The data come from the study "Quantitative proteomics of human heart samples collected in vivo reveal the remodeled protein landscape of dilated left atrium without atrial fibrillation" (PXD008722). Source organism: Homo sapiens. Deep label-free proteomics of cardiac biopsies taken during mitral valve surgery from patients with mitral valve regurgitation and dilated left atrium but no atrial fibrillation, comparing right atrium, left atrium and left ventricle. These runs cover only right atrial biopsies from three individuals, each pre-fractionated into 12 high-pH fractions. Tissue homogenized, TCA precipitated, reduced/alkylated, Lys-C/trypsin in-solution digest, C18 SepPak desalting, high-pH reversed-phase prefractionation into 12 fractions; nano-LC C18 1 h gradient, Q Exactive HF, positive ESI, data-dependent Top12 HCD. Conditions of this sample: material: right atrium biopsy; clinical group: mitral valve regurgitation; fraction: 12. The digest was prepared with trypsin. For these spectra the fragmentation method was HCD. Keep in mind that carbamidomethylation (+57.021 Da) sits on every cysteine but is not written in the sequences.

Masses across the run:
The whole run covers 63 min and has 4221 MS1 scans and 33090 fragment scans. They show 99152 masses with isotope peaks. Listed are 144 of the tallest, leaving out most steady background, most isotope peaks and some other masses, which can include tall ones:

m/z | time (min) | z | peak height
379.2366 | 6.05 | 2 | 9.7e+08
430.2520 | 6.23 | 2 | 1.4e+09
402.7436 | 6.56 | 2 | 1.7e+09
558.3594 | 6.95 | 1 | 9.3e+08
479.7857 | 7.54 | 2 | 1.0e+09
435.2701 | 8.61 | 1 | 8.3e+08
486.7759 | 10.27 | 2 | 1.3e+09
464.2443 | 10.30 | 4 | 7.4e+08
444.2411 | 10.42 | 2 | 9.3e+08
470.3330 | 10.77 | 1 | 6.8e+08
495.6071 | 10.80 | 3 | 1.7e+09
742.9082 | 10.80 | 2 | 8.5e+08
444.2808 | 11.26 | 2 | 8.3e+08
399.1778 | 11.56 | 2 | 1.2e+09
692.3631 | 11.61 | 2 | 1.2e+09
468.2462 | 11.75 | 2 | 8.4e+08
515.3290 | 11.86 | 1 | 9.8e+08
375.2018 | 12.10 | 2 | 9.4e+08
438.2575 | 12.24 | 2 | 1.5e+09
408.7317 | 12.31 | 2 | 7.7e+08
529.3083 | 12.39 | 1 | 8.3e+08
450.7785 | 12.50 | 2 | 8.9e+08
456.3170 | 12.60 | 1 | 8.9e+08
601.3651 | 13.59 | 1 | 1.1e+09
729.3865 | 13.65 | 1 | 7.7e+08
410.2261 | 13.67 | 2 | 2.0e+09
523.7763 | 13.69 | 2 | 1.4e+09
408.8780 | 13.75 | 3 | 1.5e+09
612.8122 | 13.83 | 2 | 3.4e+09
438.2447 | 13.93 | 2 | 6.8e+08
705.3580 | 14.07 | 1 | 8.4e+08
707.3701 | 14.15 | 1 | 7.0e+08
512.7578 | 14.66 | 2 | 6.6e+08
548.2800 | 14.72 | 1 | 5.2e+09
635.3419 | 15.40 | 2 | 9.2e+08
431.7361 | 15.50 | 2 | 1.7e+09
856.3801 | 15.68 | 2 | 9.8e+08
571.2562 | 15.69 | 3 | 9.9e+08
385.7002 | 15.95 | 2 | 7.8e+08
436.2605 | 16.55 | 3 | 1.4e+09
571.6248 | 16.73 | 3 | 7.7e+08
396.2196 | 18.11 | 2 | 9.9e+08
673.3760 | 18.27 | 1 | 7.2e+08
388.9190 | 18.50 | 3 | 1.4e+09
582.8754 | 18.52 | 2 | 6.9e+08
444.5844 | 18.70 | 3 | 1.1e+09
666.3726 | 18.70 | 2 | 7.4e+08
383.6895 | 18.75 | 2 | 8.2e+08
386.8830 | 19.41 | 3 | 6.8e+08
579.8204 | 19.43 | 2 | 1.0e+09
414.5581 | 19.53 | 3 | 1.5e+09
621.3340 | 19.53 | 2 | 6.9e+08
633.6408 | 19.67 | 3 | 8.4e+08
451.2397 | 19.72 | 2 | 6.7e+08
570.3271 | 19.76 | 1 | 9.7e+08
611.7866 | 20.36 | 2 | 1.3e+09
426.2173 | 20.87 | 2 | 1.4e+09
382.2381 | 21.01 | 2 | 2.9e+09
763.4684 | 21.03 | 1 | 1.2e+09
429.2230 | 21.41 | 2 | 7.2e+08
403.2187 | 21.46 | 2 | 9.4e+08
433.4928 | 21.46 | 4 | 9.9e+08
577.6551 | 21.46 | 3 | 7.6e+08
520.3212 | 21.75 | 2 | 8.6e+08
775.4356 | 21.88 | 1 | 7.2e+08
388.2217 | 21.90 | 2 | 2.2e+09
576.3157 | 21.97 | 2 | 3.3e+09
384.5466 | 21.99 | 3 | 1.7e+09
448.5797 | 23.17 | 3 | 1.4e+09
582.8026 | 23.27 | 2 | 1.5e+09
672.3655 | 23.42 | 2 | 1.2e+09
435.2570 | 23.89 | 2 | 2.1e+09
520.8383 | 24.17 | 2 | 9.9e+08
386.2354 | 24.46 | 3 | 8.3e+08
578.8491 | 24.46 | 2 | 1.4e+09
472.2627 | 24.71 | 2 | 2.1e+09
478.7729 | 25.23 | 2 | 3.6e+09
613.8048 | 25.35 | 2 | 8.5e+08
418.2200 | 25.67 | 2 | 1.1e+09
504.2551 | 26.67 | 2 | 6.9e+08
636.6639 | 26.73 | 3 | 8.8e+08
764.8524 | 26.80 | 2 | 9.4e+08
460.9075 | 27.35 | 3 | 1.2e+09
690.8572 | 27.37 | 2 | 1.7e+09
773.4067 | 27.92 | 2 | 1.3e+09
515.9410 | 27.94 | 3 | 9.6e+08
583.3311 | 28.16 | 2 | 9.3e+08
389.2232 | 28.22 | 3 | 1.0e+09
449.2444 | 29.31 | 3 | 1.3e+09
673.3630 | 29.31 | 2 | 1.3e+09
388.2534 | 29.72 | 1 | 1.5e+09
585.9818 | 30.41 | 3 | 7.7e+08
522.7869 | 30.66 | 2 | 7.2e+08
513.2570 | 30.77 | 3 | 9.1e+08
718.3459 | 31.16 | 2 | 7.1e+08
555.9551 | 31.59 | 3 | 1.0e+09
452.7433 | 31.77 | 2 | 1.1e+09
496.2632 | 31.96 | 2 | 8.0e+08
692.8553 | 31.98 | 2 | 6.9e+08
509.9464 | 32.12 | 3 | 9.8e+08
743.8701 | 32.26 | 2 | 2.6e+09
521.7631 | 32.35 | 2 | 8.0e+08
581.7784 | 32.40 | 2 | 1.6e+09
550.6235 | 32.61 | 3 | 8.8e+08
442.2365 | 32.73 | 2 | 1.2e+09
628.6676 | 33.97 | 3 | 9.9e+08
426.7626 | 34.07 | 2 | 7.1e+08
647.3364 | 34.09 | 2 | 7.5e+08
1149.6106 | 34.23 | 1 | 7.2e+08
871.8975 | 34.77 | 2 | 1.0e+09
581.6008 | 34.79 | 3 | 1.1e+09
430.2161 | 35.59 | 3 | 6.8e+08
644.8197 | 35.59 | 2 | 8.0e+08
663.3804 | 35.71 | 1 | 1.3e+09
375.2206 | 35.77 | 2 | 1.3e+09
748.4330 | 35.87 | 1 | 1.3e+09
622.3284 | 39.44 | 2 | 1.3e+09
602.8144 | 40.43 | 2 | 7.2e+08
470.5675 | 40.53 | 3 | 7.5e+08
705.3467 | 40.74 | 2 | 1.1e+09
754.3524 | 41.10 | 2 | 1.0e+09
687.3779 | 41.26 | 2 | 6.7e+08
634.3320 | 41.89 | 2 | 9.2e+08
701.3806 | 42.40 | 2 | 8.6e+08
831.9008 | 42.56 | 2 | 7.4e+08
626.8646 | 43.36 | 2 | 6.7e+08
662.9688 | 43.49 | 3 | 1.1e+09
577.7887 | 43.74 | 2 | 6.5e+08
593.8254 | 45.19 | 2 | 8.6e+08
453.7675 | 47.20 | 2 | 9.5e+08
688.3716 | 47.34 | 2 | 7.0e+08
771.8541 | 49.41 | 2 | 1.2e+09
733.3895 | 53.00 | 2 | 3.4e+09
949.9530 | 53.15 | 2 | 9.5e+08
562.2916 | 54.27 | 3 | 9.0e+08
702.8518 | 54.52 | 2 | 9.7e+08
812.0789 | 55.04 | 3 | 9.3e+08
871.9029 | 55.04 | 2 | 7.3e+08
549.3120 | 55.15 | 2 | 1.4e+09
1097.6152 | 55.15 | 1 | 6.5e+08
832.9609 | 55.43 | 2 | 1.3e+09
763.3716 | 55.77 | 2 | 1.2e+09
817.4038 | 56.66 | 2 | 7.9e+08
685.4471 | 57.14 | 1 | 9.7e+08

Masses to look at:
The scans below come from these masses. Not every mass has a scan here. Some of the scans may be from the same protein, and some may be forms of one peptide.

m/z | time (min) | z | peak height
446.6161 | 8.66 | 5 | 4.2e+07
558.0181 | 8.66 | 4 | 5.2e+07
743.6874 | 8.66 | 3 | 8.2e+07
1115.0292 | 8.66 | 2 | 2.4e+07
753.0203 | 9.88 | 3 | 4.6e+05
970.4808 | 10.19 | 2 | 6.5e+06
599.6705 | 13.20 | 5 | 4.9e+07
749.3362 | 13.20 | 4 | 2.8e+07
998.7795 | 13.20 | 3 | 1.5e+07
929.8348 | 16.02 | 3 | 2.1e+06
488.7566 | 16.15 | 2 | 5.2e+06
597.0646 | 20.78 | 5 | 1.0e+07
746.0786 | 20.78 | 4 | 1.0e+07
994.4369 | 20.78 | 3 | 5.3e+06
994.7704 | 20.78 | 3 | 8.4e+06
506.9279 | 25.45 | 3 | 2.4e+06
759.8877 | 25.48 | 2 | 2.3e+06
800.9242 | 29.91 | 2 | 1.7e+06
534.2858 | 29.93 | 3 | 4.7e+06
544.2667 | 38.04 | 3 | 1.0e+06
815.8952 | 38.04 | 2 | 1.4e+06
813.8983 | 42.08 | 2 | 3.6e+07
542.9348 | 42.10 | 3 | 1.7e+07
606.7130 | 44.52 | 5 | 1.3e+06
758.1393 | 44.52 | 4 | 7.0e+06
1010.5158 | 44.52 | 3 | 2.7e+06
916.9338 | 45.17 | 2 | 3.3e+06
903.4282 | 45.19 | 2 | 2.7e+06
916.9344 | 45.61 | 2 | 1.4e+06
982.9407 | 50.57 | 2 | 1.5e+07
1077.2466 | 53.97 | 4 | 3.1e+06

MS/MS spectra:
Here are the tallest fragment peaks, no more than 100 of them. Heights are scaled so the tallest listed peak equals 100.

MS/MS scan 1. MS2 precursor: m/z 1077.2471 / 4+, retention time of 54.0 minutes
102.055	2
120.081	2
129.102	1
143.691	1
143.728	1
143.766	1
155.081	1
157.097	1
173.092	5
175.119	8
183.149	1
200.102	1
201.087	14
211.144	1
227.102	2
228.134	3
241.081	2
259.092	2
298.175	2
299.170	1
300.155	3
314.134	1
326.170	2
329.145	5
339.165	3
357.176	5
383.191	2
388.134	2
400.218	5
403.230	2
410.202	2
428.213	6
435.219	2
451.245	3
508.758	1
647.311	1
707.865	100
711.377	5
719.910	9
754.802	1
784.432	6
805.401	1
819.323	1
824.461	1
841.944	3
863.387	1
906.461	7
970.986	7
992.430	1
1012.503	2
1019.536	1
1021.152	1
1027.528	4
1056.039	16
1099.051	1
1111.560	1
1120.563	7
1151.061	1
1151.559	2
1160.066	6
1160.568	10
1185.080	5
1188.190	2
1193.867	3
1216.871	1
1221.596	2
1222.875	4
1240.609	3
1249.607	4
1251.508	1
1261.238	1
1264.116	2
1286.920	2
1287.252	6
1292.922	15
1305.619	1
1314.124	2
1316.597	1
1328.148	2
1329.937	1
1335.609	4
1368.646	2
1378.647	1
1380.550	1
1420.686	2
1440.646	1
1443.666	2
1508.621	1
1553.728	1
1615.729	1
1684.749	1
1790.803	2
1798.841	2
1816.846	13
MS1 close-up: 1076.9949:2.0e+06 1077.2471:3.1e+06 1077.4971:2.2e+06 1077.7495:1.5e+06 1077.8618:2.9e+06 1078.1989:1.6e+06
Labelled peaks: 175.119 [y1]; 403.230 [y3]; 711.377 [y6]; 824.461 [y7]; 719.910 [y12++]; 784.432 [y13++]; 841.944 [y14++]; 906.461 [y15++]; 970.986 [y16++]; 1027.528 [y17++]; 1056.039 [y18++]; 1120.563 [y19++]; 1185.080 [y20++]; 1249.607 [y21++]; 1314.124 [y22++]; 1378.647 [y23++]; 1615.729 [y27++]; 1193.867 [y30+++]; 1222.875 [y31+++]; 1292.922 [y33+++]; 1316.597 [y34+++]; 1335.609 [y35+++]; 201.087 [b2]; 300.155 [b3]; 357.176 [b4]; 428.213 [b5]; 1111.560 [y19-H2O++]; 1240.609 [y21-H2O++]; 1305.619 [y22-NH3++]; 339.165 [b4-H2O]; 410.202 [b5-H2O]; 173.092 [a2]; 400.218 [a5]; 129.102 [int. VG-CO]; 157.097 [int. VG]; 183.149 [int. PL-CO]; 211.144 [int. PL]; 227.102 [int. EP]; 228.134 [int. VGA]; 241.081 [int. EE-H2O]; 259.092 [int. EE]; 298.175 [int. PLS]; 326.170 [int. PLD]; 388.134 [int. EEE]; 647.311 [int. PLSPDH]; 102.055 [imm(E)]; 120.081 [imm(F)]
Top hit: AEVGAPLSPDHSEEEEEEEEGLEEDEPRFTIIPNPLDR isolated at M+2
Confidence: very high

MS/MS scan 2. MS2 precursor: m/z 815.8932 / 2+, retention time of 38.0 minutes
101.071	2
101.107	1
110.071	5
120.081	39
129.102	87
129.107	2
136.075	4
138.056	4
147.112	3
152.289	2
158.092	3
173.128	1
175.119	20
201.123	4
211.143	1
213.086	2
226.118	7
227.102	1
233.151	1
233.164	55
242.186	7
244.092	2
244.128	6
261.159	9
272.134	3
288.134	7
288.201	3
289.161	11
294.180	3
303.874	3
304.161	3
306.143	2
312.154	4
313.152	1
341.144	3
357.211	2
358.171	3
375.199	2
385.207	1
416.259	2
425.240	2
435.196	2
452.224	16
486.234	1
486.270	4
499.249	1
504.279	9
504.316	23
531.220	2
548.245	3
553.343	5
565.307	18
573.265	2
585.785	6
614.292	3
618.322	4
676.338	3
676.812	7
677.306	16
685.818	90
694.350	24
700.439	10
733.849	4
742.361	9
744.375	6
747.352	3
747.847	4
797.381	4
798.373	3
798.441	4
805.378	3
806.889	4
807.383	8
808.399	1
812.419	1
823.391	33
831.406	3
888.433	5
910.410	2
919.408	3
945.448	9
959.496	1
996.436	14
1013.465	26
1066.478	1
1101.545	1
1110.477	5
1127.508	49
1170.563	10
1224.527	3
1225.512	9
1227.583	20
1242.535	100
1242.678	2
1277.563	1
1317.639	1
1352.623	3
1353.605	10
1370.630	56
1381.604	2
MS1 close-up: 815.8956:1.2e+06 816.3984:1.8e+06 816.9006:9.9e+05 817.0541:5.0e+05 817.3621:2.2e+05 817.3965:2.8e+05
Labelled peaks: 175.119 [y1]; 289.161 [y2]; 452.224 [y3]; 565.307 [y4]; 694.350 [y5]; 823.391 [y6]; 1013.465 [y7]; 1127.508 [y8]; 1242.535 [y9]; 1370.630 [y10]; 685.818 [y10++]; 742.361 [y11++]; 261.159 [b2]; 504.279 [b4]; 618.322 [b5]; 808.399 [b6]; 1066.478 [b8]; 158.092 [y1-NH3]; 272.134 [y2-NH3]; 435.196 [y3-NH3]; 676.338 [y5-H2O]; 805.378 [y6-H2O]; 996.436 [y7-NH3]; 1110.477 [y8-NH3]; 1224.527 [y9-H2O]; 1225.512 [y9-NH3]; 1352.623 [y10-H2O]; 1353.605 [y10-NH3]; 676.812 [y10-H2O++]; 677.306 [y10-NH3++]; 733.849 [y11-NH3++]; 486.270 [b4-H2O]; 233.164 [a2]; 806.889 [prec-H2O++]; 807.383 [prec-NH3++]; 242.186 [int. IK]; 244.128 [int. KD]; 357.211 [int. IKD]; 358.171 [int. KDN]; 548.245 [int. KDNW[+3.9949]]; 101.107 [imm(K)]; 120.081 [imm(F)]; 136.075 [imm(Y)]
Top hit: FIKDNW[+3.9949]EELYNR
Confidence: high

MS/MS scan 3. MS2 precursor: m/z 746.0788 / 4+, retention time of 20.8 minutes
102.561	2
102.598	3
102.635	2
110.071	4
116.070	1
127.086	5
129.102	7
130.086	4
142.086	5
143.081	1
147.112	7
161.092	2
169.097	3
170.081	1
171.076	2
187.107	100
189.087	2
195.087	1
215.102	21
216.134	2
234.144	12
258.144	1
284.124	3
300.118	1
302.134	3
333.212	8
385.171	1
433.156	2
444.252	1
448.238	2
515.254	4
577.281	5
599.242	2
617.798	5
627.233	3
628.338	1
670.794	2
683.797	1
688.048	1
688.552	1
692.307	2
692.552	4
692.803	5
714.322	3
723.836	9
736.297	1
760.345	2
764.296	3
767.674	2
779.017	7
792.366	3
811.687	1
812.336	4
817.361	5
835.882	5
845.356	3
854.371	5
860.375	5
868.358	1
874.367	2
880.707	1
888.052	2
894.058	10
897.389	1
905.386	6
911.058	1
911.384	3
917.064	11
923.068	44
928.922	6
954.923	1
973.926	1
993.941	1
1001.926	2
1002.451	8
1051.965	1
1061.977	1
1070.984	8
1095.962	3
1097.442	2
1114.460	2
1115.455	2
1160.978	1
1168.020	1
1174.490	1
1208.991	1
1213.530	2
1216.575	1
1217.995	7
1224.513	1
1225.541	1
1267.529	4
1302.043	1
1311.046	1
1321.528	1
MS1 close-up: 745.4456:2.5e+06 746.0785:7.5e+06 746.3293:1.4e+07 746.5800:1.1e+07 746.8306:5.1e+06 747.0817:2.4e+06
Labelled peaks: 147.112 [y1]; 234.144 [y2]; 333.212 [y3]; 448.238 [y4]; 577.281 [y5]; 692.307 [y6]; 617.798 [y10++]; 723.836 [y12++]; 792.366 [y13++]; 835.882 [y14++]; 928.922 [y15++]; 1002.451 [y16++]; 1070.984 [y17++]; 714.322 [y17+++]; 1168.020 [y19++]; 779.017 [y19+++]; 1225.541 [y20++]; 817.361 [y20+++]; 860.375 [y21+++]; 894.058 [y22+++]; 670.794 [y22++++]; 923.068 [y23+++]; 692.552 [y23++++]; 215.102 [b2]; 302.134 [b3]; 1267.529 [b21++]; 845.356 [b21+++]; 129.102 [y1-H2O]; 130.086 [y1-NH3]; 216.134 [y2-H2O]; 1216.575 [y10-H2O]; 993.941 [y16-NH3++]; 1061.977 [y17-H2O++]; 284.124 [b3-H2O]; 385.171 [b4-H2O]; 187.107 [a2]; 161.092 [int. ST-CO]; 171.076 [int. ST-H2O]; 189.087 [int. ST]; 195.087 [int. GH]; 258.144 [int. EK]; 433.156 [int. STEN[+0.9840]]; 110.071 [imm(H)]; 692.803 [y23++++ isotope]
Top hit: DVSTEN[+0.9840]GHHFWSHPDREKEDEDVSK
Confidence: very high

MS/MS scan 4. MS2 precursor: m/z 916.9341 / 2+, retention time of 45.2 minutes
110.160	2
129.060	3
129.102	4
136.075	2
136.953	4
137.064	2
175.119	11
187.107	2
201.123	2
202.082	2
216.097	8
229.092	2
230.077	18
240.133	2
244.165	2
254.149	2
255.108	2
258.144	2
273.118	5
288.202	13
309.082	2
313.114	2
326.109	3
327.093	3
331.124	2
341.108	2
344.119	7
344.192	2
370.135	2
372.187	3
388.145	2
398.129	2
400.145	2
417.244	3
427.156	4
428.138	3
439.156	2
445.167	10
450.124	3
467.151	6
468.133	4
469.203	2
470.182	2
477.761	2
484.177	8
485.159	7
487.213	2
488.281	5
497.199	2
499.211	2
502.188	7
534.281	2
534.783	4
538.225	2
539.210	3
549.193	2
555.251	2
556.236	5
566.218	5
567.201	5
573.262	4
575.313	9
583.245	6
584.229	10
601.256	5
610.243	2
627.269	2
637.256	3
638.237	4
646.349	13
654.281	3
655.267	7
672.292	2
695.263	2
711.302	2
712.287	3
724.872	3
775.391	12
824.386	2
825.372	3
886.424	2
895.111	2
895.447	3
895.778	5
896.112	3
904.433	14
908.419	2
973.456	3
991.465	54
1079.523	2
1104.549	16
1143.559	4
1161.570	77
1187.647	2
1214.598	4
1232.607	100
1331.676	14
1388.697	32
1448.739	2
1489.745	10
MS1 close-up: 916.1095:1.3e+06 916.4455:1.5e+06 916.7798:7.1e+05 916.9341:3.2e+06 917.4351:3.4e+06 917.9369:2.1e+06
Labelled peaks: 175.119 [y1]; 288.202 [y2]; 417.244 [y3]; 488.281 [y4]; 575.313 [y5]; 646.349 [y6]; 775.391 [y7]; 904.433 [y8]; 991.465 [y9]; 1104.549 [y10]; 1161.570 [y11]; 1232.607 [y12]; 1331.676 [y13]; 1388.697 [y14]; 1489.745 [y15]; 229.092 [b2]; 344.119 [b3]; 445.167 [b4]; 502.188 [b5]; 601.256 [b6]; 672.292 [b7]; 886.424 [y8-H2O]; 973.456 [y9-H2O]; 1143.559 [y11-H2O]; 1214.598 [y12-H2O]; 326.109 [b3-H2O]; 327.093 [b3-NH3]; 427.156 [b4-H2O]; 428.138 [b4-NH3]; 484.177 [b5-H2O]; 485.159 [b5-NH3]; 583.245 [b6-H2O]; 584.229 [b6-NH3]; 654.281 [b7-H2O]; 655.267 [b7-NH3]; 711.302 [b8-H2O]; 712.287 [b8-NH3]; 824.386 [b9-H2O]; 825.372 [b9-NH3]; 573.262 [a6]; 908.419 [prec-NH3++]; 201.123 [int. LS]; 202.082 [int. NS[+27.9949]-CO]; 230.077 [int. NS[+27.9949]]; 240.133 [int. TGV-H2O]; 258.144 [int. TGV]; 313.114 [int. NS[+27.9949]T-H2O]; 331.124 [int. NS[+27.9949]T]; 388.145 [int. NS[+27.9949]TG]
Top hit: NNS[+27.9949]TGVAGLSEEASAELR
Confidence: high

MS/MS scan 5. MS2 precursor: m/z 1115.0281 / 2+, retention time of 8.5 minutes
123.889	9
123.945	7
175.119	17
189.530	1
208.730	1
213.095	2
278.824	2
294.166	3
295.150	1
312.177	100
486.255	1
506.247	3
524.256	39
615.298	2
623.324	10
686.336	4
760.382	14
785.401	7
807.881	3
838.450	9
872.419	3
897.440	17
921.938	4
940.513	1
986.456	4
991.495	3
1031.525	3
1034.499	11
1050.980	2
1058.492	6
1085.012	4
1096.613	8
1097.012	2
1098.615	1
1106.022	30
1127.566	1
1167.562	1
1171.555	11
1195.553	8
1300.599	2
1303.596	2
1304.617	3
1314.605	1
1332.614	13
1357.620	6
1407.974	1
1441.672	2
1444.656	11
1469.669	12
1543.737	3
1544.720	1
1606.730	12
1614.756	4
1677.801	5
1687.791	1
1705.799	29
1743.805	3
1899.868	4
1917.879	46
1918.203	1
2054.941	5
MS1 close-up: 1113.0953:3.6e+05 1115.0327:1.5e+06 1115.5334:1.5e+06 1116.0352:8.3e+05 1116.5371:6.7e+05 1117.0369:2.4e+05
Labelled peaks: 175.119 [y1]; 312.177 [y2]; 524.256 [y4]; 623.324 [y5]; 760.382 [y6]; 897.440 [y7]; 1034.499 [y8]; 1171.555 [y9]; 1300.599 [y10]; 1357.620 [y11]; 1444.656 [y12]; 1614.756 [y14]; 807.881 [y14++]; 1743.805 [y15]; 921.938 [y16++]; 986.456 [y17++]; 1050.980 [y18++]; 486.255 [b4]; 615.298 [b5]; 686.336 [b6]; 785.401 [b7]; 1058.492 [b10]; 1195.553 [b11]; 1332.614 [b12]; 1469.669 [b13]; 1606.730 [b14]; 1705.799 [b15]; 1917.879 [b17]; 2054.941 [b18]; 294.166 [y2-H2O]; 295.150 [y2-NH3]; 506.247 [y4-H2O]; 1314.605 [b12-H2O]; 1687.791 [b15-H2O]; 1899.868 [b17-H2O]; 1167.562 [a11]; 1304.617 [a12]; 1441.672 [a13]; 1677.801 [a15]; 1106.022 [prec-H2O++]
Top hit: KEEVEAVSGEHHHHVPDHR
Confidence: very high

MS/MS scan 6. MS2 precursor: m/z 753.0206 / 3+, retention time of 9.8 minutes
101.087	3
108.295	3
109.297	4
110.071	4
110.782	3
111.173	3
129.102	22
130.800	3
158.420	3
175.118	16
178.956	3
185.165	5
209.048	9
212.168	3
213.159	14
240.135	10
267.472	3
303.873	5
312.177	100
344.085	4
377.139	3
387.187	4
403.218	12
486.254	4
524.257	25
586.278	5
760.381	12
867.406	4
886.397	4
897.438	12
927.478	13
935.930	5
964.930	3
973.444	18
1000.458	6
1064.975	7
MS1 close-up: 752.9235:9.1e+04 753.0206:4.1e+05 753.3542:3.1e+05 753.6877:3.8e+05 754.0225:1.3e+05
Relative to scan 5, the neutral mass is about 28.00 Da heavier. Recurring here: scan 5's b4, y1, y2, y4, y6 and y7. Moved by the same mass, divided by the ion's charge: that scan's y16++ to 935.930, y17++ to 1000.458, y18++ to 1064.975.
Labelled peaks: 175.118 [y1]; 312.177 [y2]; 524.257 [y4]; 760.381 [y6]; 897.438 [y7]; 586.278 [y9++]; 886.397 [y15++]; 935.930 [y16++]; 1000.458 [y17++]; 1064.975 [y18++]; 387.187 [b3]; 486.254 [b4]; 867.406 [b15++]; 973.444 [b17++]; 240.135 [b2-H2O]; 964.930 [b17-NH3++]; 110.071 [imm(H)]
Top hit: KEEVEAVS[+27.9949]GEHHHHVPDHR
Confidence: moderate

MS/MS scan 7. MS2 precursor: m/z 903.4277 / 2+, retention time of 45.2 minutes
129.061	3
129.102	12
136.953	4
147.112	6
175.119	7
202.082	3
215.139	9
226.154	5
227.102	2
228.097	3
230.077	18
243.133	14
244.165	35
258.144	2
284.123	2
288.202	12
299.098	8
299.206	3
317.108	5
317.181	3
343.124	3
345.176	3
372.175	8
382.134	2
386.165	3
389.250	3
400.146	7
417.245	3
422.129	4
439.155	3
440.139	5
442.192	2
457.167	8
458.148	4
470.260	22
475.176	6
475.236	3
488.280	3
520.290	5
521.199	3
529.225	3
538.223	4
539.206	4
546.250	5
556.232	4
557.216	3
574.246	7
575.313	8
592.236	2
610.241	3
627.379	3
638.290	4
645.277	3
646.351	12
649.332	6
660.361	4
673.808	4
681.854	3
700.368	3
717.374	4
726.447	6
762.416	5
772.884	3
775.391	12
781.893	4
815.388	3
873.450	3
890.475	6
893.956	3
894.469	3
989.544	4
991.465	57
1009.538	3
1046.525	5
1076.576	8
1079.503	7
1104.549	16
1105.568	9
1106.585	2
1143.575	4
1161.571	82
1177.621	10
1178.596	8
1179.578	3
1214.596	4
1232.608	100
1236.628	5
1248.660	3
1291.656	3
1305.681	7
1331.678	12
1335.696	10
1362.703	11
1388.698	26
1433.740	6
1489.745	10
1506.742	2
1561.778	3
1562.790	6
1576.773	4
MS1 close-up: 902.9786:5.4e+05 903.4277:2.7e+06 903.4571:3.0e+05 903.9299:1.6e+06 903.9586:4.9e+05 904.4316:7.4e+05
Compared with scan 4, this peptide measures about 27.01 Da lighter. Shared peaks include that scan's y7, y9, y10, y11, y12, y13, y14 and y15. Moved by the same mass: scan 4's b3 to 317.108, b5 to 475.176, b6 to 574.246, b7 to 645.277.
Labelled peaks: 175.119 [y1]; 288.202 [y2]; 417.245 [y3]; 488.280 [y4]; 575.313 [y5]; 646.351 [y6]; 775.391 [y7]; 991.465 [y9]; 1104.549 [y10]; 1161.571 [y11]; 1232.608 [y12]; 1331.678 [y13]; 1388.698 [y14]; 1489.745 [y15]; 1576.773 [y16]; 230.077 [b2]; 317.108 [b3]; 475.176 [b5]; 574.246 [b6]; 645.277 [b7]; 815.388 [b9]; 1214.596 [y12-H2O]; 299.098 [b3-H2O]; 400.146 [b4-H2O]; 457.167 [b5-H2O]; 458.148 [b5-NH3]; 556.232 [b6-H2O]; 557.216 [b6-NH3]; 202.082 [a2]; 546.250 [a6]; 215.139 [int. EL-CO]; 243.133 [int. EL]; 258.144 [int. TGV]; 345.176 [int. STGV]
Top hit: NN[+0.9840]STGVAGLSEEASAELR
Confidence: moderate
Alternative assignments: N[+0.9840]NSTGVAGLSEEASAELR [very low]

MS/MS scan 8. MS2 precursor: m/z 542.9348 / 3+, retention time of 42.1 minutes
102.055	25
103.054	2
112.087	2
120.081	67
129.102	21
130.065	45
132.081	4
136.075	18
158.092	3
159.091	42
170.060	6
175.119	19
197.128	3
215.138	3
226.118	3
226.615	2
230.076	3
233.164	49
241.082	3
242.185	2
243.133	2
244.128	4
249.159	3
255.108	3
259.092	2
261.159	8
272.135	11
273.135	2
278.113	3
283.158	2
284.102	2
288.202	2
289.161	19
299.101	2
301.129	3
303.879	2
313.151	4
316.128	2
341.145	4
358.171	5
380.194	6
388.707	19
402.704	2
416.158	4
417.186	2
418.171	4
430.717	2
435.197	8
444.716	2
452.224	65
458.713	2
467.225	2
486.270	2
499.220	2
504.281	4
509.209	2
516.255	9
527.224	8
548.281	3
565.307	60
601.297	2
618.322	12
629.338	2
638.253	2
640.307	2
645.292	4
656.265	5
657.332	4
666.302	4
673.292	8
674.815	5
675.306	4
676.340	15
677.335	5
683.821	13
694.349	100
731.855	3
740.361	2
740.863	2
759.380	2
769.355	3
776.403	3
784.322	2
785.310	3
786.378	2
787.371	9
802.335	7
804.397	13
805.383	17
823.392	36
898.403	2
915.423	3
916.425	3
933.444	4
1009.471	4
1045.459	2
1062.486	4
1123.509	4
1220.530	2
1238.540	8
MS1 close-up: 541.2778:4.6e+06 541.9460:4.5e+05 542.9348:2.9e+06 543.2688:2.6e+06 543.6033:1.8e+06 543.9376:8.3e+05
Against scan 2, this peptide measures about 3.99 Da lighter. Recurring here: that scan's b4, b5, y1, y2, y3, y4, y5 and y6. Shifted by that mass: scan 2's b6 to 804.397, b8 to 1062.486, y7 to 1009.471, y8 to 1123.509, y9 to 1238.540.
Labelled peaks: 175.119 [y1]; 289.161 [y2]; 452.224 [y3]; 226.615 [y3++]; 565.307 [y4]; 283.158 [y4++]; 694.349 [y5]; 823.392 [y6]; 1009.471 [y7]; 1123.509 [y8]; 1238.540 [y9]; 683.821 [y10++]; 740.361 [y11++]; 261.159 [b2]; 504.281 [b4]; 618.322 [b5]; 804.397 [b6]; 402.704 [b6++]; 933.444 [b7]; 467.225 [b7++]; 1062.486 [b8]; 158.092 [y1-NH3]; 272.135 [y2-NH3]; 435.197 [y3-NH3]; 548.281 [y4-NH3]; 676.340 [y5-H2O]; 805.383 [y6-H2O]; 1220.530 [y9-H2O]; 674.815 [y10-H2O++]; 675.306 [y10-NH3++]; 731.855 [y11-NH3++]; 486.270 [b4-H2O]; 244.128 [b4-NH3++]; 601.297 [b5-NH3]; 787.371 [b6-NH3]; 916.425 [b7-NH3]; 458.713 [b7-NH3++]; 1045.459 [b8-NH3]; 233.164 [a2]; 776.403 [a6]; 215.138 [int. EL-CO]; 230.076 [int. DN]; 241.082 [int. EE-H2O]; 242.185 [int. IK]; 243.133 [int. EL]; 259.092 [int. EE]; 273.135 [int. NW-CO]; 278.113 [int. YN]; 301.129 [int. NW]; 316.128 [int. WE]; 358.171 [int. KDN]; 416.158 [int. DNW]; 102.055 [imm(E)]; 112.087 [imm(R-NH3)]; 120.081 [imm(F)]; 136.075 [imm(Y)]; 159.091 [imm(W)]; 740.863 [y11++ isotope]
Top hit: FIKDNWEELYNR
Confidence: very high

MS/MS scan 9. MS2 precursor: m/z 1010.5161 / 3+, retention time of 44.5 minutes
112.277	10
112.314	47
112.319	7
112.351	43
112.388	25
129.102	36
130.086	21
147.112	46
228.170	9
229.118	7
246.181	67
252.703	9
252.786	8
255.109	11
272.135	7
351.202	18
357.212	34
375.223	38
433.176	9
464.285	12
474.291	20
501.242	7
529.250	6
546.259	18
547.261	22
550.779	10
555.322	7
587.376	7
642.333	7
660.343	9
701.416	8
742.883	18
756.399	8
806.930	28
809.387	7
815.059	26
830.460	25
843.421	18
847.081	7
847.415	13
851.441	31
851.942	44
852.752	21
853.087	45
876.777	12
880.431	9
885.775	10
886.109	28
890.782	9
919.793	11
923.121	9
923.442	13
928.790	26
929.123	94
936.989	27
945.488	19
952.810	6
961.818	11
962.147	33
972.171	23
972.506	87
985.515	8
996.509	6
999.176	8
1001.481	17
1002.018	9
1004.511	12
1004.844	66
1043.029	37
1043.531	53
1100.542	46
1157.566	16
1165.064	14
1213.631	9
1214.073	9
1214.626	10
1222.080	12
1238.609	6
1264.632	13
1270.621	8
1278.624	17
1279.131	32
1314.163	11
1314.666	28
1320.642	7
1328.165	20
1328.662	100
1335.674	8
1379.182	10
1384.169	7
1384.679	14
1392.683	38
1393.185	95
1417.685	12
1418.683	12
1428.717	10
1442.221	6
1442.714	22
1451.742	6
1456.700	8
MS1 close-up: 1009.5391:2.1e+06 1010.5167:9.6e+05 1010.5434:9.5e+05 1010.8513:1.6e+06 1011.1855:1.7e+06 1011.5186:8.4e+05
Labelled peaks: 147.112 [y1]; 246.181 [y2]; 375.223 [y3]; 474.291 [y4]; 587.376 [y5]; 701.416 [y6]; 830.460 [y7]; 945.488 [y8]; 1157.566 [y10]; 1417.685 [y12]; 851.441 [y14++]; 972.171 [y25+++]; 272.135 [b2]; 555.322 [b5]; 756.399 [b7]; 1001.481 [b9]; 501.242 [b9++]; 1100.542 [b10]; 550.779 [b10++]; 1213.631 [b11]; 1328.662 [b12]; 742.883 [b13++]; 806.930 [b14++]; 936.989 [b16++]; 985.515 [b17++]; 1043.029 [b18++]; 1165.064 [b20++]; 1222.080 [b21++]; 1278.624 [b22++]; 1328.165 [b23++]; 1392.683 [b24++]; 1442.221 [b25++]; 129.102 [y1-H2O]; 130.086 [y1-NH3]; 228.170 [y2-H2O]; 357.212 [y3-H2O]; 255.109 [b2-NH3]; 1384.169 [b24-NH3++]; 1004.511 [prec-H2O+++]; 1004.844 [prec-NH3+++]; 229.118 [int. ID]; 851.942 [y14++ isotope]; 1043.531 [b18++ isotope]; 1214.626 [b11 isotope]; 1279.131 [b22++ isotope]; 1384.679 [b24-NH3++ isotope]; 1393.185 [b24++ isotope]; 1418.683 [y12 isotope]
Top hit: DRVALSNMNVIDRKPYPDDENLVEVK
Confidence: very high

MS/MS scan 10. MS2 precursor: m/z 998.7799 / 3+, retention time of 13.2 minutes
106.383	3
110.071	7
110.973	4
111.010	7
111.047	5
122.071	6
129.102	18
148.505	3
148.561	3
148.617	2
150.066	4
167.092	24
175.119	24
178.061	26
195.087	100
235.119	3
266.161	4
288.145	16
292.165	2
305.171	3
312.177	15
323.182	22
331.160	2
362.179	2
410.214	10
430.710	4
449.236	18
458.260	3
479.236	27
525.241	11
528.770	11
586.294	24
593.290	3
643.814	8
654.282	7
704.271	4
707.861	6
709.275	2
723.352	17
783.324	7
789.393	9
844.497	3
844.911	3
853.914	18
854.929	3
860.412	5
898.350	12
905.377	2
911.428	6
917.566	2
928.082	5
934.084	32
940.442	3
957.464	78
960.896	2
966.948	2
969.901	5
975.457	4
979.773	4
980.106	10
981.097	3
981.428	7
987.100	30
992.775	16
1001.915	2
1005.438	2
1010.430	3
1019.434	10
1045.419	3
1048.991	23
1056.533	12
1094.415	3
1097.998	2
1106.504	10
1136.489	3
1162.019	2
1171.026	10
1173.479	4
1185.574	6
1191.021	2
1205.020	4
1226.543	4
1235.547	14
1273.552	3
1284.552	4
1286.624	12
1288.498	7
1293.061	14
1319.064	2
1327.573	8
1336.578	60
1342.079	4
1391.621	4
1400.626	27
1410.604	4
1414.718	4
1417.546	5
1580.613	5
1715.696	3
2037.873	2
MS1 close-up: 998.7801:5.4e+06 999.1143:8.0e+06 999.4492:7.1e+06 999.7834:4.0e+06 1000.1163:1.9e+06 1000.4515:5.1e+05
Labelled peaks: 175.119 [y1]; 312.177 [y2]; 449.236 [y3]; 586.294 [y4]; 723.352 [y5]; 362.179 [y5++]; 860.412 [y6]; 430.710 [y6++]; 957.464 [y7]; 479.236 [y7++]; 1056.533 [y8]; 528.770 [y8++]; 1185.574 [y9]; 593.290 [y9++]; 1286.624 [y10]; 643.814 [y10++]; 1414.718 [y11]; 707.861 [y11++]; 789.393 [y12++]; 853.914 [y13++]; 911.428 [y14++]; 975.457 [y15++]; 1048.991 [y16++]; 1106.504 [y17++]; 1171.026 [y18++]; 1235.547 [y19++]; 1293.061 [y20++]; 1336.578 [y21++]; 1400.626 [y22++]; 934.084 [y22+++]; 979.773 [y23+++]; 195.087 [b2]; 323.182 [b3]; 410.214 [b4]; 525.241 [b5]; 654.282 [b6]; 783.324 [b7]; 898.350 [b8]; 1045.419 [b9]; 1173.479 [b10]; 1288.498 [b11]; 1417.546 [b12]; 709.275 [b12++]; 1580.613 [b13]; 905.377 [b15++]; 969.901 [b16++]; 2037.873 [b17]; 1019.434 [b17++]; 1136.489 [b19++]; 1205.020 [b20++]; 1273.552 [b21++]; 1342.079 [b22++]; 1410.604 [b23++]; 940.442 [y7-NH3]; 844.911 [y13-H2O++]; 966.948 [y15-NH3++]; 1097.998 [y17-NH3++]; 1162.019 [y18-H2O++]; 1226.543 [y19-H2O++]; 1284.552 [y20-NH3++]; 1327.573 [y21-H2O++]; 1391.621 [y22-H2O++]; 305.171 [b3-H2O]; 960.896 [b16-H2O++]; 1010.430 [b17-H2O++]; 167.092 [a2]; 992.775 [prec-H2O+++]; 235.119 [int. PH]; 266.161 [int. HK]; 292.165 [int. YK]; 331.160 [int. KSD]; 458.260 [int. KTEV]; 110.071 [imm(H)]; 980.106 [y23+++ isotope]
Top hit: GHKSDEEDFQDEYKTEVPHHHHHR
Confidence: very high

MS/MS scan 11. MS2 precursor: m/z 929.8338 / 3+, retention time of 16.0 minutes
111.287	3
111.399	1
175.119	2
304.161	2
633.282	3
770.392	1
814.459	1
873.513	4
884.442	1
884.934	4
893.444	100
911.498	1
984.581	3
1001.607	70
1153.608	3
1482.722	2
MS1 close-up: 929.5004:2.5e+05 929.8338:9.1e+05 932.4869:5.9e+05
Labelled peaks: none
Top hit: unassigned

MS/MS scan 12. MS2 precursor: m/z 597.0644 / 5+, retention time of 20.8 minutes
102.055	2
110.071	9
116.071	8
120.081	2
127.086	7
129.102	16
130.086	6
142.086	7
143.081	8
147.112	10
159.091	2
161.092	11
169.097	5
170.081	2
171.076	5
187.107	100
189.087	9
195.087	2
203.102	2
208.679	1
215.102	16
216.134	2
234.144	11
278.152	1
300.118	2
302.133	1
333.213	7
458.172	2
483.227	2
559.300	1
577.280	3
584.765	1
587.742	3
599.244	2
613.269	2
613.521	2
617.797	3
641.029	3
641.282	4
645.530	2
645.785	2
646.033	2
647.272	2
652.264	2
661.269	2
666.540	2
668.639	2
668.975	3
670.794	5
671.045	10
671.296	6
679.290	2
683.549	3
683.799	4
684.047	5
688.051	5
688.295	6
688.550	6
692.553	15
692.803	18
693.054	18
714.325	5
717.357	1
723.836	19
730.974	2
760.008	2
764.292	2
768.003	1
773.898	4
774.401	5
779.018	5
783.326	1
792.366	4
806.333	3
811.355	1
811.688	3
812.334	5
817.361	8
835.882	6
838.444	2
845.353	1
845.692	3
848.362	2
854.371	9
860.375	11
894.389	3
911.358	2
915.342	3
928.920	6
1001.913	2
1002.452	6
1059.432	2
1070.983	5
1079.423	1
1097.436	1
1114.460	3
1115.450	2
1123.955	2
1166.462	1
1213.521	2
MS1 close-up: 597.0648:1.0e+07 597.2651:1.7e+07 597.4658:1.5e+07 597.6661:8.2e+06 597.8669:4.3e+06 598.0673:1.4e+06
Same neutral mass as scan 3, at another charge and at about the same time. Shared peaks include that scan's y14++, y15++, y16++, y17++, y17+++, y19+++, y20+++ and y21+++.
Labelled peaks: 147.112 [y1]; 234.144 [y2]; 333.213 [y3]; 577.280 [y5]; 617.797 [y10++]; 723.836 [y12++]; 792.366 [y13++]; 835.882 [y14++]; 928.920 [y15++]; 1002.452 [y16++]; 668.639 [y16+++]; 1070.983 [y17++]; 714.325 [y17+++]; 760.008 [y18+++]; 779.018 [y19+++]; 817.361 [y20+++]; 860.375 [y21+++]; 215.102 [b2]; 302.133 [b3]; 845.353 [b21+++]; 129.102 [y1-H2O]; 130.086 [y1-NH3]; 216.134 [y2-H2O]; 647.272 [b11-H2O++]; 187.107 [a2]; 161.092 [int. ST-CO]; 171.076 [int. ST-H2O]; 189.087 [int. ST]; 195.087 [int. GH]; 102.055 [imm(E)]; 110.071 [imm(H)]; 120.081 [imm(F)]; 159.091 [imm(W)]; 668.975 [y16+++ isotope]; 845.692 [b21+++ isotope]
Top hit: DVSTEN[+0.9840]GHHFWSHPDREKEDEDVSK
Confidence: high

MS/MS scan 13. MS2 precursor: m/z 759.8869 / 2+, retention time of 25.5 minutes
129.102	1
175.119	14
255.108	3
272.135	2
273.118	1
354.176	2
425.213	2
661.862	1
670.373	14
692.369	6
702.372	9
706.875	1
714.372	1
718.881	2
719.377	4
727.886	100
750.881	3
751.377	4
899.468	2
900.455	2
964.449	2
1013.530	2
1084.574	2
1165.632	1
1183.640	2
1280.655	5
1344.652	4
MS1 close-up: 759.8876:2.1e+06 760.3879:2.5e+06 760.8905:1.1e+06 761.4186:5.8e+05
Labelled peaks: 175.119 [y1]; 964.449 [y8]; 702.372 [y12++]; 272.135 [b2]; 1344.652 [b12]; 273.118 [y2-NH3]; 900.455 [y8-CH4SO]; 1013.530 [y9-CH4SO]; 1084.574 [y10-CH4SO]; 1183.640 [y11-CH4SO]; 670.373 [y12-CH4SO++]; 255.108 [b2-NH3]; 354.176 [b3-NH3]; 425.213 [b4-NH3]; 1165.632 [b11-CH4SO]; 1280.655 [b12-CH4SO]; 727.886 [prec-CH4SO++]; 750.881 [prec-H2O++]; 751.377 [prec-NH3++]
Top hit: DRVALSNM[+15.9949]NVIDR
Confidence: high

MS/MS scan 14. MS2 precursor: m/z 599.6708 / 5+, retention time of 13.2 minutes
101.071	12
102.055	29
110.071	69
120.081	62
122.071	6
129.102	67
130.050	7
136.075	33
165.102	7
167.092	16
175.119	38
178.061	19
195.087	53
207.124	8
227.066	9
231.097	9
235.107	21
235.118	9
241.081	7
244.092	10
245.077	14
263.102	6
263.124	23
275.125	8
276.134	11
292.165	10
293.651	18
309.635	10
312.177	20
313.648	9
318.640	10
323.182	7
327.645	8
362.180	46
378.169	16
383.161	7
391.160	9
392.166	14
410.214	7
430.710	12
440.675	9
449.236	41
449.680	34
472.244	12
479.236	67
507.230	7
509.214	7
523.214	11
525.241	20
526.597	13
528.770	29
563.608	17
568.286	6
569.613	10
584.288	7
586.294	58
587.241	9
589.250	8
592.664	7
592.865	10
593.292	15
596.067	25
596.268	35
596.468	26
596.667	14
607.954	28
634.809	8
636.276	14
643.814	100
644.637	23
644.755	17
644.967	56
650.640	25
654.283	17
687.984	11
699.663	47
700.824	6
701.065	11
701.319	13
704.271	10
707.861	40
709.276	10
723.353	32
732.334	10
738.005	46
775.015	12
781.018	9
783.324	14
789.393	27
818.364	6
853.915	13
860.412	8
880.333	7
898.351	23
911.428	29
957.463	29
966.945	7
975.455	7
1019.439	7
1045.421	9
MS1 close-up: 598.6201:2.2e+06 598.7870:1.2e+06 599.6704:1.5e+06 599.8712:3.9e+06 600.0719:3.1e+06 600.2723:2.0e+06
The same neutral mass as scan 10, in a different charge state and at about the same time. Recurring here: scan 10's y8++, y9++, y10++, y11++, y12++, y13++, y14++ and y15++.
Labelled peaks: 175.119 [y1]; 312.177 [y2]; 449.236 [y3]; 586.294 [y4]; 293.651 [y4++]; 723.353 [y5]; 362.180 [y5++]; 860.412 [y6]; 430.710 [y6++]; 957.463 [y7]; 479.236 [y7++]; 528.770 [y8++]; 593.292 [y9++]; 643.814 [y10++]; 707.861 [y11++]; 472.244 [y11+++]; 789.393 [y12++]; 526.597 [y12+++]; 853.915 [y13++]; 569.613 [y13+++]; 911.428 [y14++]; 607.954 [y14+++]; 975.455 [y15++]; 650.640 [y15+++]; 699.663 [y16+++]; 738.005 [y17+++]; 781.018 [y18+++]; 195.087 [b2]; 323.182 [b3]; 410.214 [b4]; 525.241 [b5]; 263.124 [b5++]; 654.283 [b6]; 327.645 [b6++]; 783.324 [b7]; 392.166 [b7++]; 898.351 [b8]; 449.680 [b8++]; 1045.421 [b9]; 523.214 [b9++]; 587.241 [b10++]; 644.755 [b11++]; 709.276 [b12++]; 1019.439 [b17++]; 568.286 [y4-H2O]; 584.288 [y9-H2O++]; 634.809 [y10-H2O++]; 966.945 [y15-NH3++]; 507.230 [b5-H2O]; 636.276 [b6-H2O]; 318.640 [b6-H2O++]; 383.161 [b7-H2O++]; 880.333 [b8-H2O]; 440.675 [b8-H2O++]; 167.092 [a2]; 596.067 [prec-H2O^5]; 596.268 [prec-NH3^5]; 207.124 [int. PH-CO]; 227.066 [int. DE-H2O]; 231.097 [int. TE]; 235.107 [int. DF-CO]; 235.118 [int. PH]; 244.092 [int. QD]; 245.077 [int. DE]; 263.102 [int. DF]; 275.125 [int. HH]; 276.134 [int. FQ]; 292.165 [int. YK]; 391.160 [int. DFQ]; 101.071 [imm(Q)]; 102.055 [imm(E)]; 110.071 [imm(H)]; 120.081 [imm(F)]; 136.075 [imm(Y)]; 596.468 [prec-NH3^5 isotope]; 596.667 [prec-NH3^5 2nd isotope]
Top hit: GHKSDEEDFQDEYKTEVPHHHHHR
Confidence: very high

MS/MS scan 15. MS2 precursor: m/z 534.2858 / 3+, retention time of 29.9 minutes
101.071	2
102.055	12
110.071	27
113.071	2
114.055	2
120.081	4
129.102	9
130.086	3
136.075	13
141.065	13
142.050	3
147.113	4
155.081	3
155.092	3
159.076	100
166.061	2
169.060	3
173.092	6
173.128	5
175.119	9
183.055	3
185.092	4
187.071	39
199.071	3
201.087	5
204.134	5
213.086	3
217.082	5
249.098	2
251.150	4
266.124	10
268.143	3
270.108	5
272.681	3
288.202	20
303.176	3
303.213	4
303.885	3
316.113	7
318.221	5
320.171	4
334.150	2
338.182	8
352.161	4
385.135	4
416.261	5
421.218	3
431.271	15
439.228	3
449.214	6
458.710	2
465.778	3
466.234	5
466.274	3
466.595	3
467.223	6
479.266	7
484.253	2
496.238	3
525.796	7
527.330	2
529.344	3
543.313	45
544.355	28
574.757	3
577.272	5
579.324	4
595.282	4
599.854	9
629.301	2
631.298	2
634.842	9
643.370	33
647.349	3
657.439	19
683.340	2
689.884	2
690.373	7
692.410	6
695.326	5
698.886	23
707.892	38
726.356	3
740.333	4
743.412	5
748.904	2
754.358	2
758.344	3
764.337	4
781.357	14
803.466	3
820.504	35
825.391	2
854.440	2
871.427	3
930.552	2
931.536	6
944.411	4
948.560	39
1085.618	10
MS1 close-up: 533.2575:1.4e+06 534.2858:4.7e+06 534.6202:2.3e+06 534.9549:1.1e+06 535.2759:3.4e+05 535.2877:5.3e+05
Labelled peaks: 147.113 [y1]; 303.213 [y2]; 431.271 [y3]; 544.355 [y4]; 272.681 [y4++]; 657.439 [y5]; 820.504 [y6]; 948.560 [y7]; 1085.618 [y8]; 543.313 [y8++]; 599.854 [y9++]; 643.370 [y10++]; 707.892 [y11++]; 743.412 [y12++]; 187.071 [b2]; 316.113 [b3]; 944.411 [b8]; 129.102 [y1-H2O]; 130.086 [y1-NH3]; 527.330 [y4-NH3]; 931.536 [y7-NH3]; 466.274 [y7-NH3++]; 698.886 [y11-H2O++]; 169.060 [b2-H2O]; 385.135 [b4-H2O]; 159.076 [a2]; 173.092 [int. AE-CO]; 199.071 [int. ES-H2O]; 201.087 [int. AE]; 217.082 [int. ES]; 251.150 [int. IH]; 266.124 [int. HQ]; 320.171 [int. SIH-H2O]; 338.182 [int. SIH]; 467.223 [int. ESIH]; 101.071 [imm(Q)]; 102.055 [imm(E)]; 110.071 [imm(H)]; 136.075 [imm(Y)]
Top hit: DAESIHQYLLQRK
Confidence: very high

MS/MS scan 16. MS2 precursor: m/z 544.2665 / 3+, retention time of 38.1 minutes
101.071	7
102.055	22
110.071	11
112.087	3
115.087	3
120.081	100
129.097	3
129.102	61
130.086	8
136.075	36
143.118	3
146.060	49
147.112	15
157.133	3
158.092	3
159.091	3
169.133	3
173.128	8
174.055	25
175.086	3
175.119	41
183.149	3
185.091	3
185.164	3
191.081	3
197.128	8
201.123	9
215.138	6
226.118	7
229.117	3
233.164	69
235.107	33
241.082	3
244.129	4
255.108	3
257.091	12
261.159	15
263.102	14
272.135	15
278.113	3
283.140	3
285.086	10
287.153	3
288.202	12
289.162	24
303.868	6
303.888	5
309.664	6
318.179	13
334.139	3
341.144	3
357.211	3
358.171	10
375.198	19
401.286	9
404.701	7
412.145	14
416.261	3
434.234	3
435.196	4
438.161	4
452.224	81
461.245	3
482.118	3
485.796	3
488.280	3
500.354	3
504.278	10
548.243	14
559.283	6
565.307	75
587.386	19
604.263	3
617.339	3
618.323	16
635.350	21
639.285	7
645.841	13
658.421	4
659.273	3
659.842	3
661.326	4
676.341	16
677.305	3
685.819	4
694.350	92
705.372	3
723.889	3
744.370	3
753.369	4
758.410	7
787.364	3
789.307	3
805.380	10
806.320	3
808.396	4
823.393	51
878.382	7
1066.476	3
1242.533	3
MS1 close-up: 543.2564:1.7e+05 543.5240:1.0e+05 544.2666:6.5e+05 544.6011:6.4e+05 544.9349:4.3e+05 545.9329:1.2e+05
Same neutral mass as scan 2, in a different charge state and at about the same time. Shared peaks include scan 2's y1, y2, y3, y4, y5, y6, y9 and y10++.
Labelled peaks: 175.119 [y1]; 289.162 [y2]; 452.224 [y3]; 565.307 [y4]; 694.350 [y5]; 823.393 [y6]; 1242.533 [y9]; 685.819 [y10++]; 261.159 [b2]; 504.278 [b4]; 618.323 [b5]; 309.664 [b5++]; 808.396 [b6]; 404.701 [b6++]; 1066.476 [b8]; 158.092 [y1-NH3]; 272.135 [y2-NH3]; 435.196 [y3-NH3]; 676.341 [y5-H2O]; 805.380 [y6-H2O]; 677.305 [y10-NH3++]; 244.129 [b4-NH3++]; 233.164 [a2]; 278.113 [int. YN]; 357.211 [int. IKD]; 358.171 [int. KDN]; 548.243 [int. KDNW[+3.9949]]; 102.055 [imm(E)]; 112.087 [imm(R-NH3)]; 120.081 [imm(F)]; 136.075 [imm(Y)]; 159.091 [imm(W)]
Top hit: FIKDNW[+3.9949]EELYNR
Confidence: high

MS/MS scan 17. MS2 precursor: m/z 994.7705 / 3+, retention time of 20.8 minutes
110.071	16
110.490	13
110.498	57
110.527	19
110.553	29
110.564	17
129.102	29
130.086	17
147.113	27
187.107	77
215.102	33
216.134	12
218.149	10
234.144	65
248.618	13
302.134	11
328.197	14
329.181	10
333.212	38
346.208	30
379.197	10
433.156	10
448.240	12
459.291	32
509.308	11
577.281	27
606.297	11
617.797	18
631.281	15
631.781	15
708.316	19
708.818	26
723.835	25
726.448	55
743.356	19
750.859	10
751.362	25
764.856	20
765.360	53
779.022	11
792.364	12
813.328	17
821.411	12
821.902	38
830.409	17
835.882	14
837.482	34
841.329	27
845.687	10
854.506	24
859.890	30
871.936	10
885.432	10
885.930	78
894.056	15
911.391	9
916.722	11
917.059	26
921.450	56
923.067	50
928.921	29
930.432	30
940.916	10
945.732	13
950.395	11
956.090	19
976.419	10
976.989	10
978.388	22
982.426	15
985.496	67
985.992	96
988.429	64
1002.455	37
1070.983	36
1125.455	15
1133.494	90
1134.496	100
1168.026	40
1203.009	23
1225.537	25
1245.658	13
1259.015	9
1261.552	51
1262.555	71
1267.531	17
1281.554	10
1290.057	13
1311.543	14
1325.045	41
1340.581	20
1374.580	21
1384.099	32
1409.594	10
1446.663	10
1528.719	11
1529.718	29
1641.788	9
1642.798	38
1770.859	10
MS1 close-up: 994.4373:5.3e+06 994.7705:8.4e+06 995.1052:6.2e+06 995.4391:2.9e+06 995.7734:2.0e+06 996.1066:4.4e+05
Labelled peaks: 147.113 [y1]; 234.144 [y2]; 333.212 [y3]; 448.240 [y4]; 577.281 [y5]; 617.797 [y10++]; 1446.663 [y12]; 723.835 [y12++]; 792.364 [y13++]; 835.882 [y14++]; 928.921 [y15++]; 1002.455 [y16++]; 1070.983 [y17++]; 1168.026 [y19++]; 1225.537 [y20++]; 1290.057 [y21++]; 1340.581 [y22++]; 894.056 [y22+++]; 1384.099 [y23++]; 923.067 [y23+++]; 956.090 [y24+++]; 215.102 [b2]; 302.134 [b3]; 841.329 [b8]; 978.388 [b9]; 1125.455 [b10]; 1311.543 [b11]; 1203.009 [b20++]; 1267.531 [b21++]; 1325.045 [b22++]; 1374.580 [b23++]; 129.102 [y1-H2O]; 130.086 [y1-NH3]; 216.134 [y2-H2O]; 1281.554 [y21-NH3++]; 1259.015 [b21-NH3++]; 187.107 [a2]; 950.395 [a9]; 988.429 [prec-H2O+++]; 433.156 [int. STEN[+0.9840]]; 110.071 [imm(H)]
Top hit: DVSTEN[+0.9840]GHHFWSHPDREKEDEDVSK isolated at M+1
Confidence: high

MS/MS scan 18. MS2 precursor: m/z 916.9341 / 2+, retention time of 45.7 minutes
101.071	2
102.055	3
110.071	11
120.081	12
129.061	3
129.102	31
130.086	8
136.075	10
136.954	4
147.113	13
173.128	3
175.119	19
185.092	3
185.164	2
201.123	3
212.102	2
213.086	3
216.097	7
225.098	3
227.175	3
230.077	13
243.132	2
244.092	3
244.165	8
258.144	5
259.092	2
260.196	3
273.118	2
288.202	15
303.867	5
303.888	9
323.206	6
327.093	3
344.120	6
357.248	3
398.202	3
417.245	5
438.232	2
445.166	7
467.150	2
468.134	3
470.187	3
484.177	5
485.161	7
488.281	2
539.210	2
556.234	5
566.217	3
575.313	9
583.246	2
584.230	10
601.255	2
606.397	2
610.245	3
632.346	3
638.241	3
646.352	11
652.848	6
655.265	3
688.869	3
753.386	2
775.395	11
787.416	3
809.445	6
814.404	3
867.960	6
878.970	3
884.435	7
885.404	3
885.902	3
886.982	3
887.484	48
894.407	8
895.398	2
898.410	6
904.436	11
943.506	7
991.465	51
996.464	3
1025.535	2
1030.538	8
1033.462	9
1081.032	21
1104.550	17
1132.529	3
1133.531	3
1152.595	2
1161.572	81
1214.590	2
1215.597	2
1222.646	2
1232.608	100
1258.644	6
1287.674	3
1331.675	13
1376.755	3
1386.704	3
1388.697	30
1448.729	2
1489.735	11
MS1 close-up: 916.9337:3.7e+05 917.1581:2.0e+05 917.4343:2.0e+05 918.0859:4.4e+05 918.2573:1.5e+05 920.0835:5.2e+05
Same precursor as scan 4. The peaks in common include that scan's y8, y9, y10, y11, y12, y13, y14 and y15.
Labelled peaks: 175.119 [y1]; 288.202 [y2]; 417.245 [y3]; 488.281 [y4]; 575.313 [y5]; 646.352 [y6]; 775.395 [y7]; 904.436 [y8]; 991.465 [y9]; 1104.550 [y10]; 1161.572 [y11]; 1232.608 [y12]; 1331.675 [y13]; 1388.697 [y14]; 1489.735 [y15]; 344.120 [b3]; 445.166 [b4]; 601.255 [b6]; 1214.590 [y12-H2O]; 327.093 [b3-NH3]; 484.177 [b5-H2O]; 485.161 [b5-NH3]; 583.246 [b6-H2O]; 584.230 [b6-NH3]; 655.265 [b7-NH3]; 173.128 [int. LS-CO]; 201.123 [int. LS]; 230.077 [int. NS[+27.9949]]; 243.132 [int. EL]; 258.144 [int. TGV]; 259.092 [int. EE]; 102.055 [imm(E)]; 1215.597 [y12-H2O isotope]
Top hit: NNS[+27.9949]TGVAGLSEEASAELR
Confidence: moderate
Alternative assignments: [+27.9949]-NNSTGVAGLSEEASAELR [very low]

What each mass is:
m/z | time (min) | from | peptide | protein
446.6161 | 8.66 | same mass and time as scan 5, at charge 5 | KEEVEAVSGEHHHHVPDHR | HRC
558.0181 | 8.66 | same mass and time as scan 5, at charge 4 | KEEVEAVSGEHHHHVPDHR | HRC
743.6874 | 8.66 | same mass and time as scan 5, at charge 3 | KEEVEAVSGEHHHHVPDHR | HRC
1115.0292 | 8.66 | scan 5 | KEEVEAVSGEHHHHVPDHR | HRC
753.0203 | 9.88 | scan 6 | KEEVEAVS[+27.9949]GEHHHHVPDHR (uncertain) | HRC, if the peptide is right
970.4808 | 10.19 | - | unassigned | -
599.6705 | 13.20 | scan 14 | GHKSDEEDFQDEYKTEVPHHHHHR | HRC
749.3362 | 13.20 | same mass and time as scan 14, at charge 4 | GHKSDEEDFQDEYKTEVPHHHHHR | HRC
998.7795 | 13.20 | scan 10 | GHKSDEEDFQDEYKTEVPHHHHHR | HRC
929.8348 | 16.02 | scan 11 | unassigned | -
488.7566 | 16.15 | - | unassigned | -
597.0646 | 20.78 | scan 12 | DVSTEN[+0.9840]GHHFWSHPDREKEDEDVSK | HRC
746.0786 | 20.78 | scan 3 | DVSTEN[+0.9840]GHHFWSHPDREKEDEDVSK | HRC
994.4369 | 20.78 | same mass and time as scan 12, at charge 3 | DVSTEN[+0.9840]GHHFWSHPDREKEDEDVSK | HRC
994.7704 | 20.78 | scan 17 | DVSTEN[+0.9840]GHHFWSHPDREKEDEDVSK isolated at M+1 | HRC
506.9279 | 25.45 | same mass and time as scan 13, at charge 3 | DRVALSNM[+15.9949]NVIDR | NPEPPS (or a close relative)
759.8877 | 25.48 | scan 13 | DRVALSNM[+15.9949]NVIDR | NPEPPS (or a close relative)
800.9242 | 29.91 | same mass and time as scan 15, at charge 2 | DAESIHQYLLQRK | NPEPPS
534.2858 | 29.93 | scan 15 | DAESIHQYLLQRK | NPEPPS
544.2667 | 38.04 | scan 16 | FIKDNW[+3.9949]EELYNR | NPEPPS
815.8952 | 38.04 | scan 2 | FIKDNW[+3.9949]EELYNR | NPEPPS
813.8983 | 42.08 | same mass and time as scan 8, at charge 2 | FIKDNWEELYNR | NPEPPS
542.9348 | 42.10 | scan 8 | FIKDNWEELYNR | NPEPPS
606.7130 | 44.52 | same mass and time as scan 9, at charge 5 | DRVALSNMNVIDRKPYPDDENLVEVK | NPEPPS (or a close relative)
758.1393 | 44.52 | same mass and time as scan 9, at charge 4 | DRVALSNMNVIDRKPYPDDENLVEVK | NPEPPS (or a close relative)
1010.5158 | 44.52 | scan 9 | DRVALSNMNVIDRKPYPDDENLVEVK | NPEPPS (or a close relative)
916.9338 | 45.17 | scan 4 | NNS[+27.9949]TGVAGLSEEASAELR | HRC
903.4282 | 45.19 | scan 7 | NN[+0.9840]STGVAGLSEEASAELR (site uncertain) | HRC
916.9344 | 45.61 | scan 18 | NNS[+27.9949]TGVAGLSEEASAELR (site uncertain) | HRC
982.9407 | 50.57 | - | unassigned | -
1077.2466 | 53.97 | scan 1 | AEVGAPLSPDHSEEEEEEEEGLEEDEPRFTIIPNPLDR isolated at M+2 | HRC

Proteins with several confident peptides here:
- Scans 1, 3, 4, 5, 7, 10, 12, 14, 17 and 18: 5 peptides of Sarcoplasmic reticulum histidine-rich calcium-binding protein (HRC, P23327). These scans cover residues 41-58, 73-97, 326-344, 398-421 and 556-593 of its 699 residues. Scan 6 may belong here too.
- Scans 2, 8, 9, 13, 15 and 16: 4 peptides of Puromycin-sensitive aminopeptidase (NPEPPS, P55786). These scans cover residues 209-234, 830-841 and 901-913 of its 919 residues. 2 of the peptides could also come from a close relative.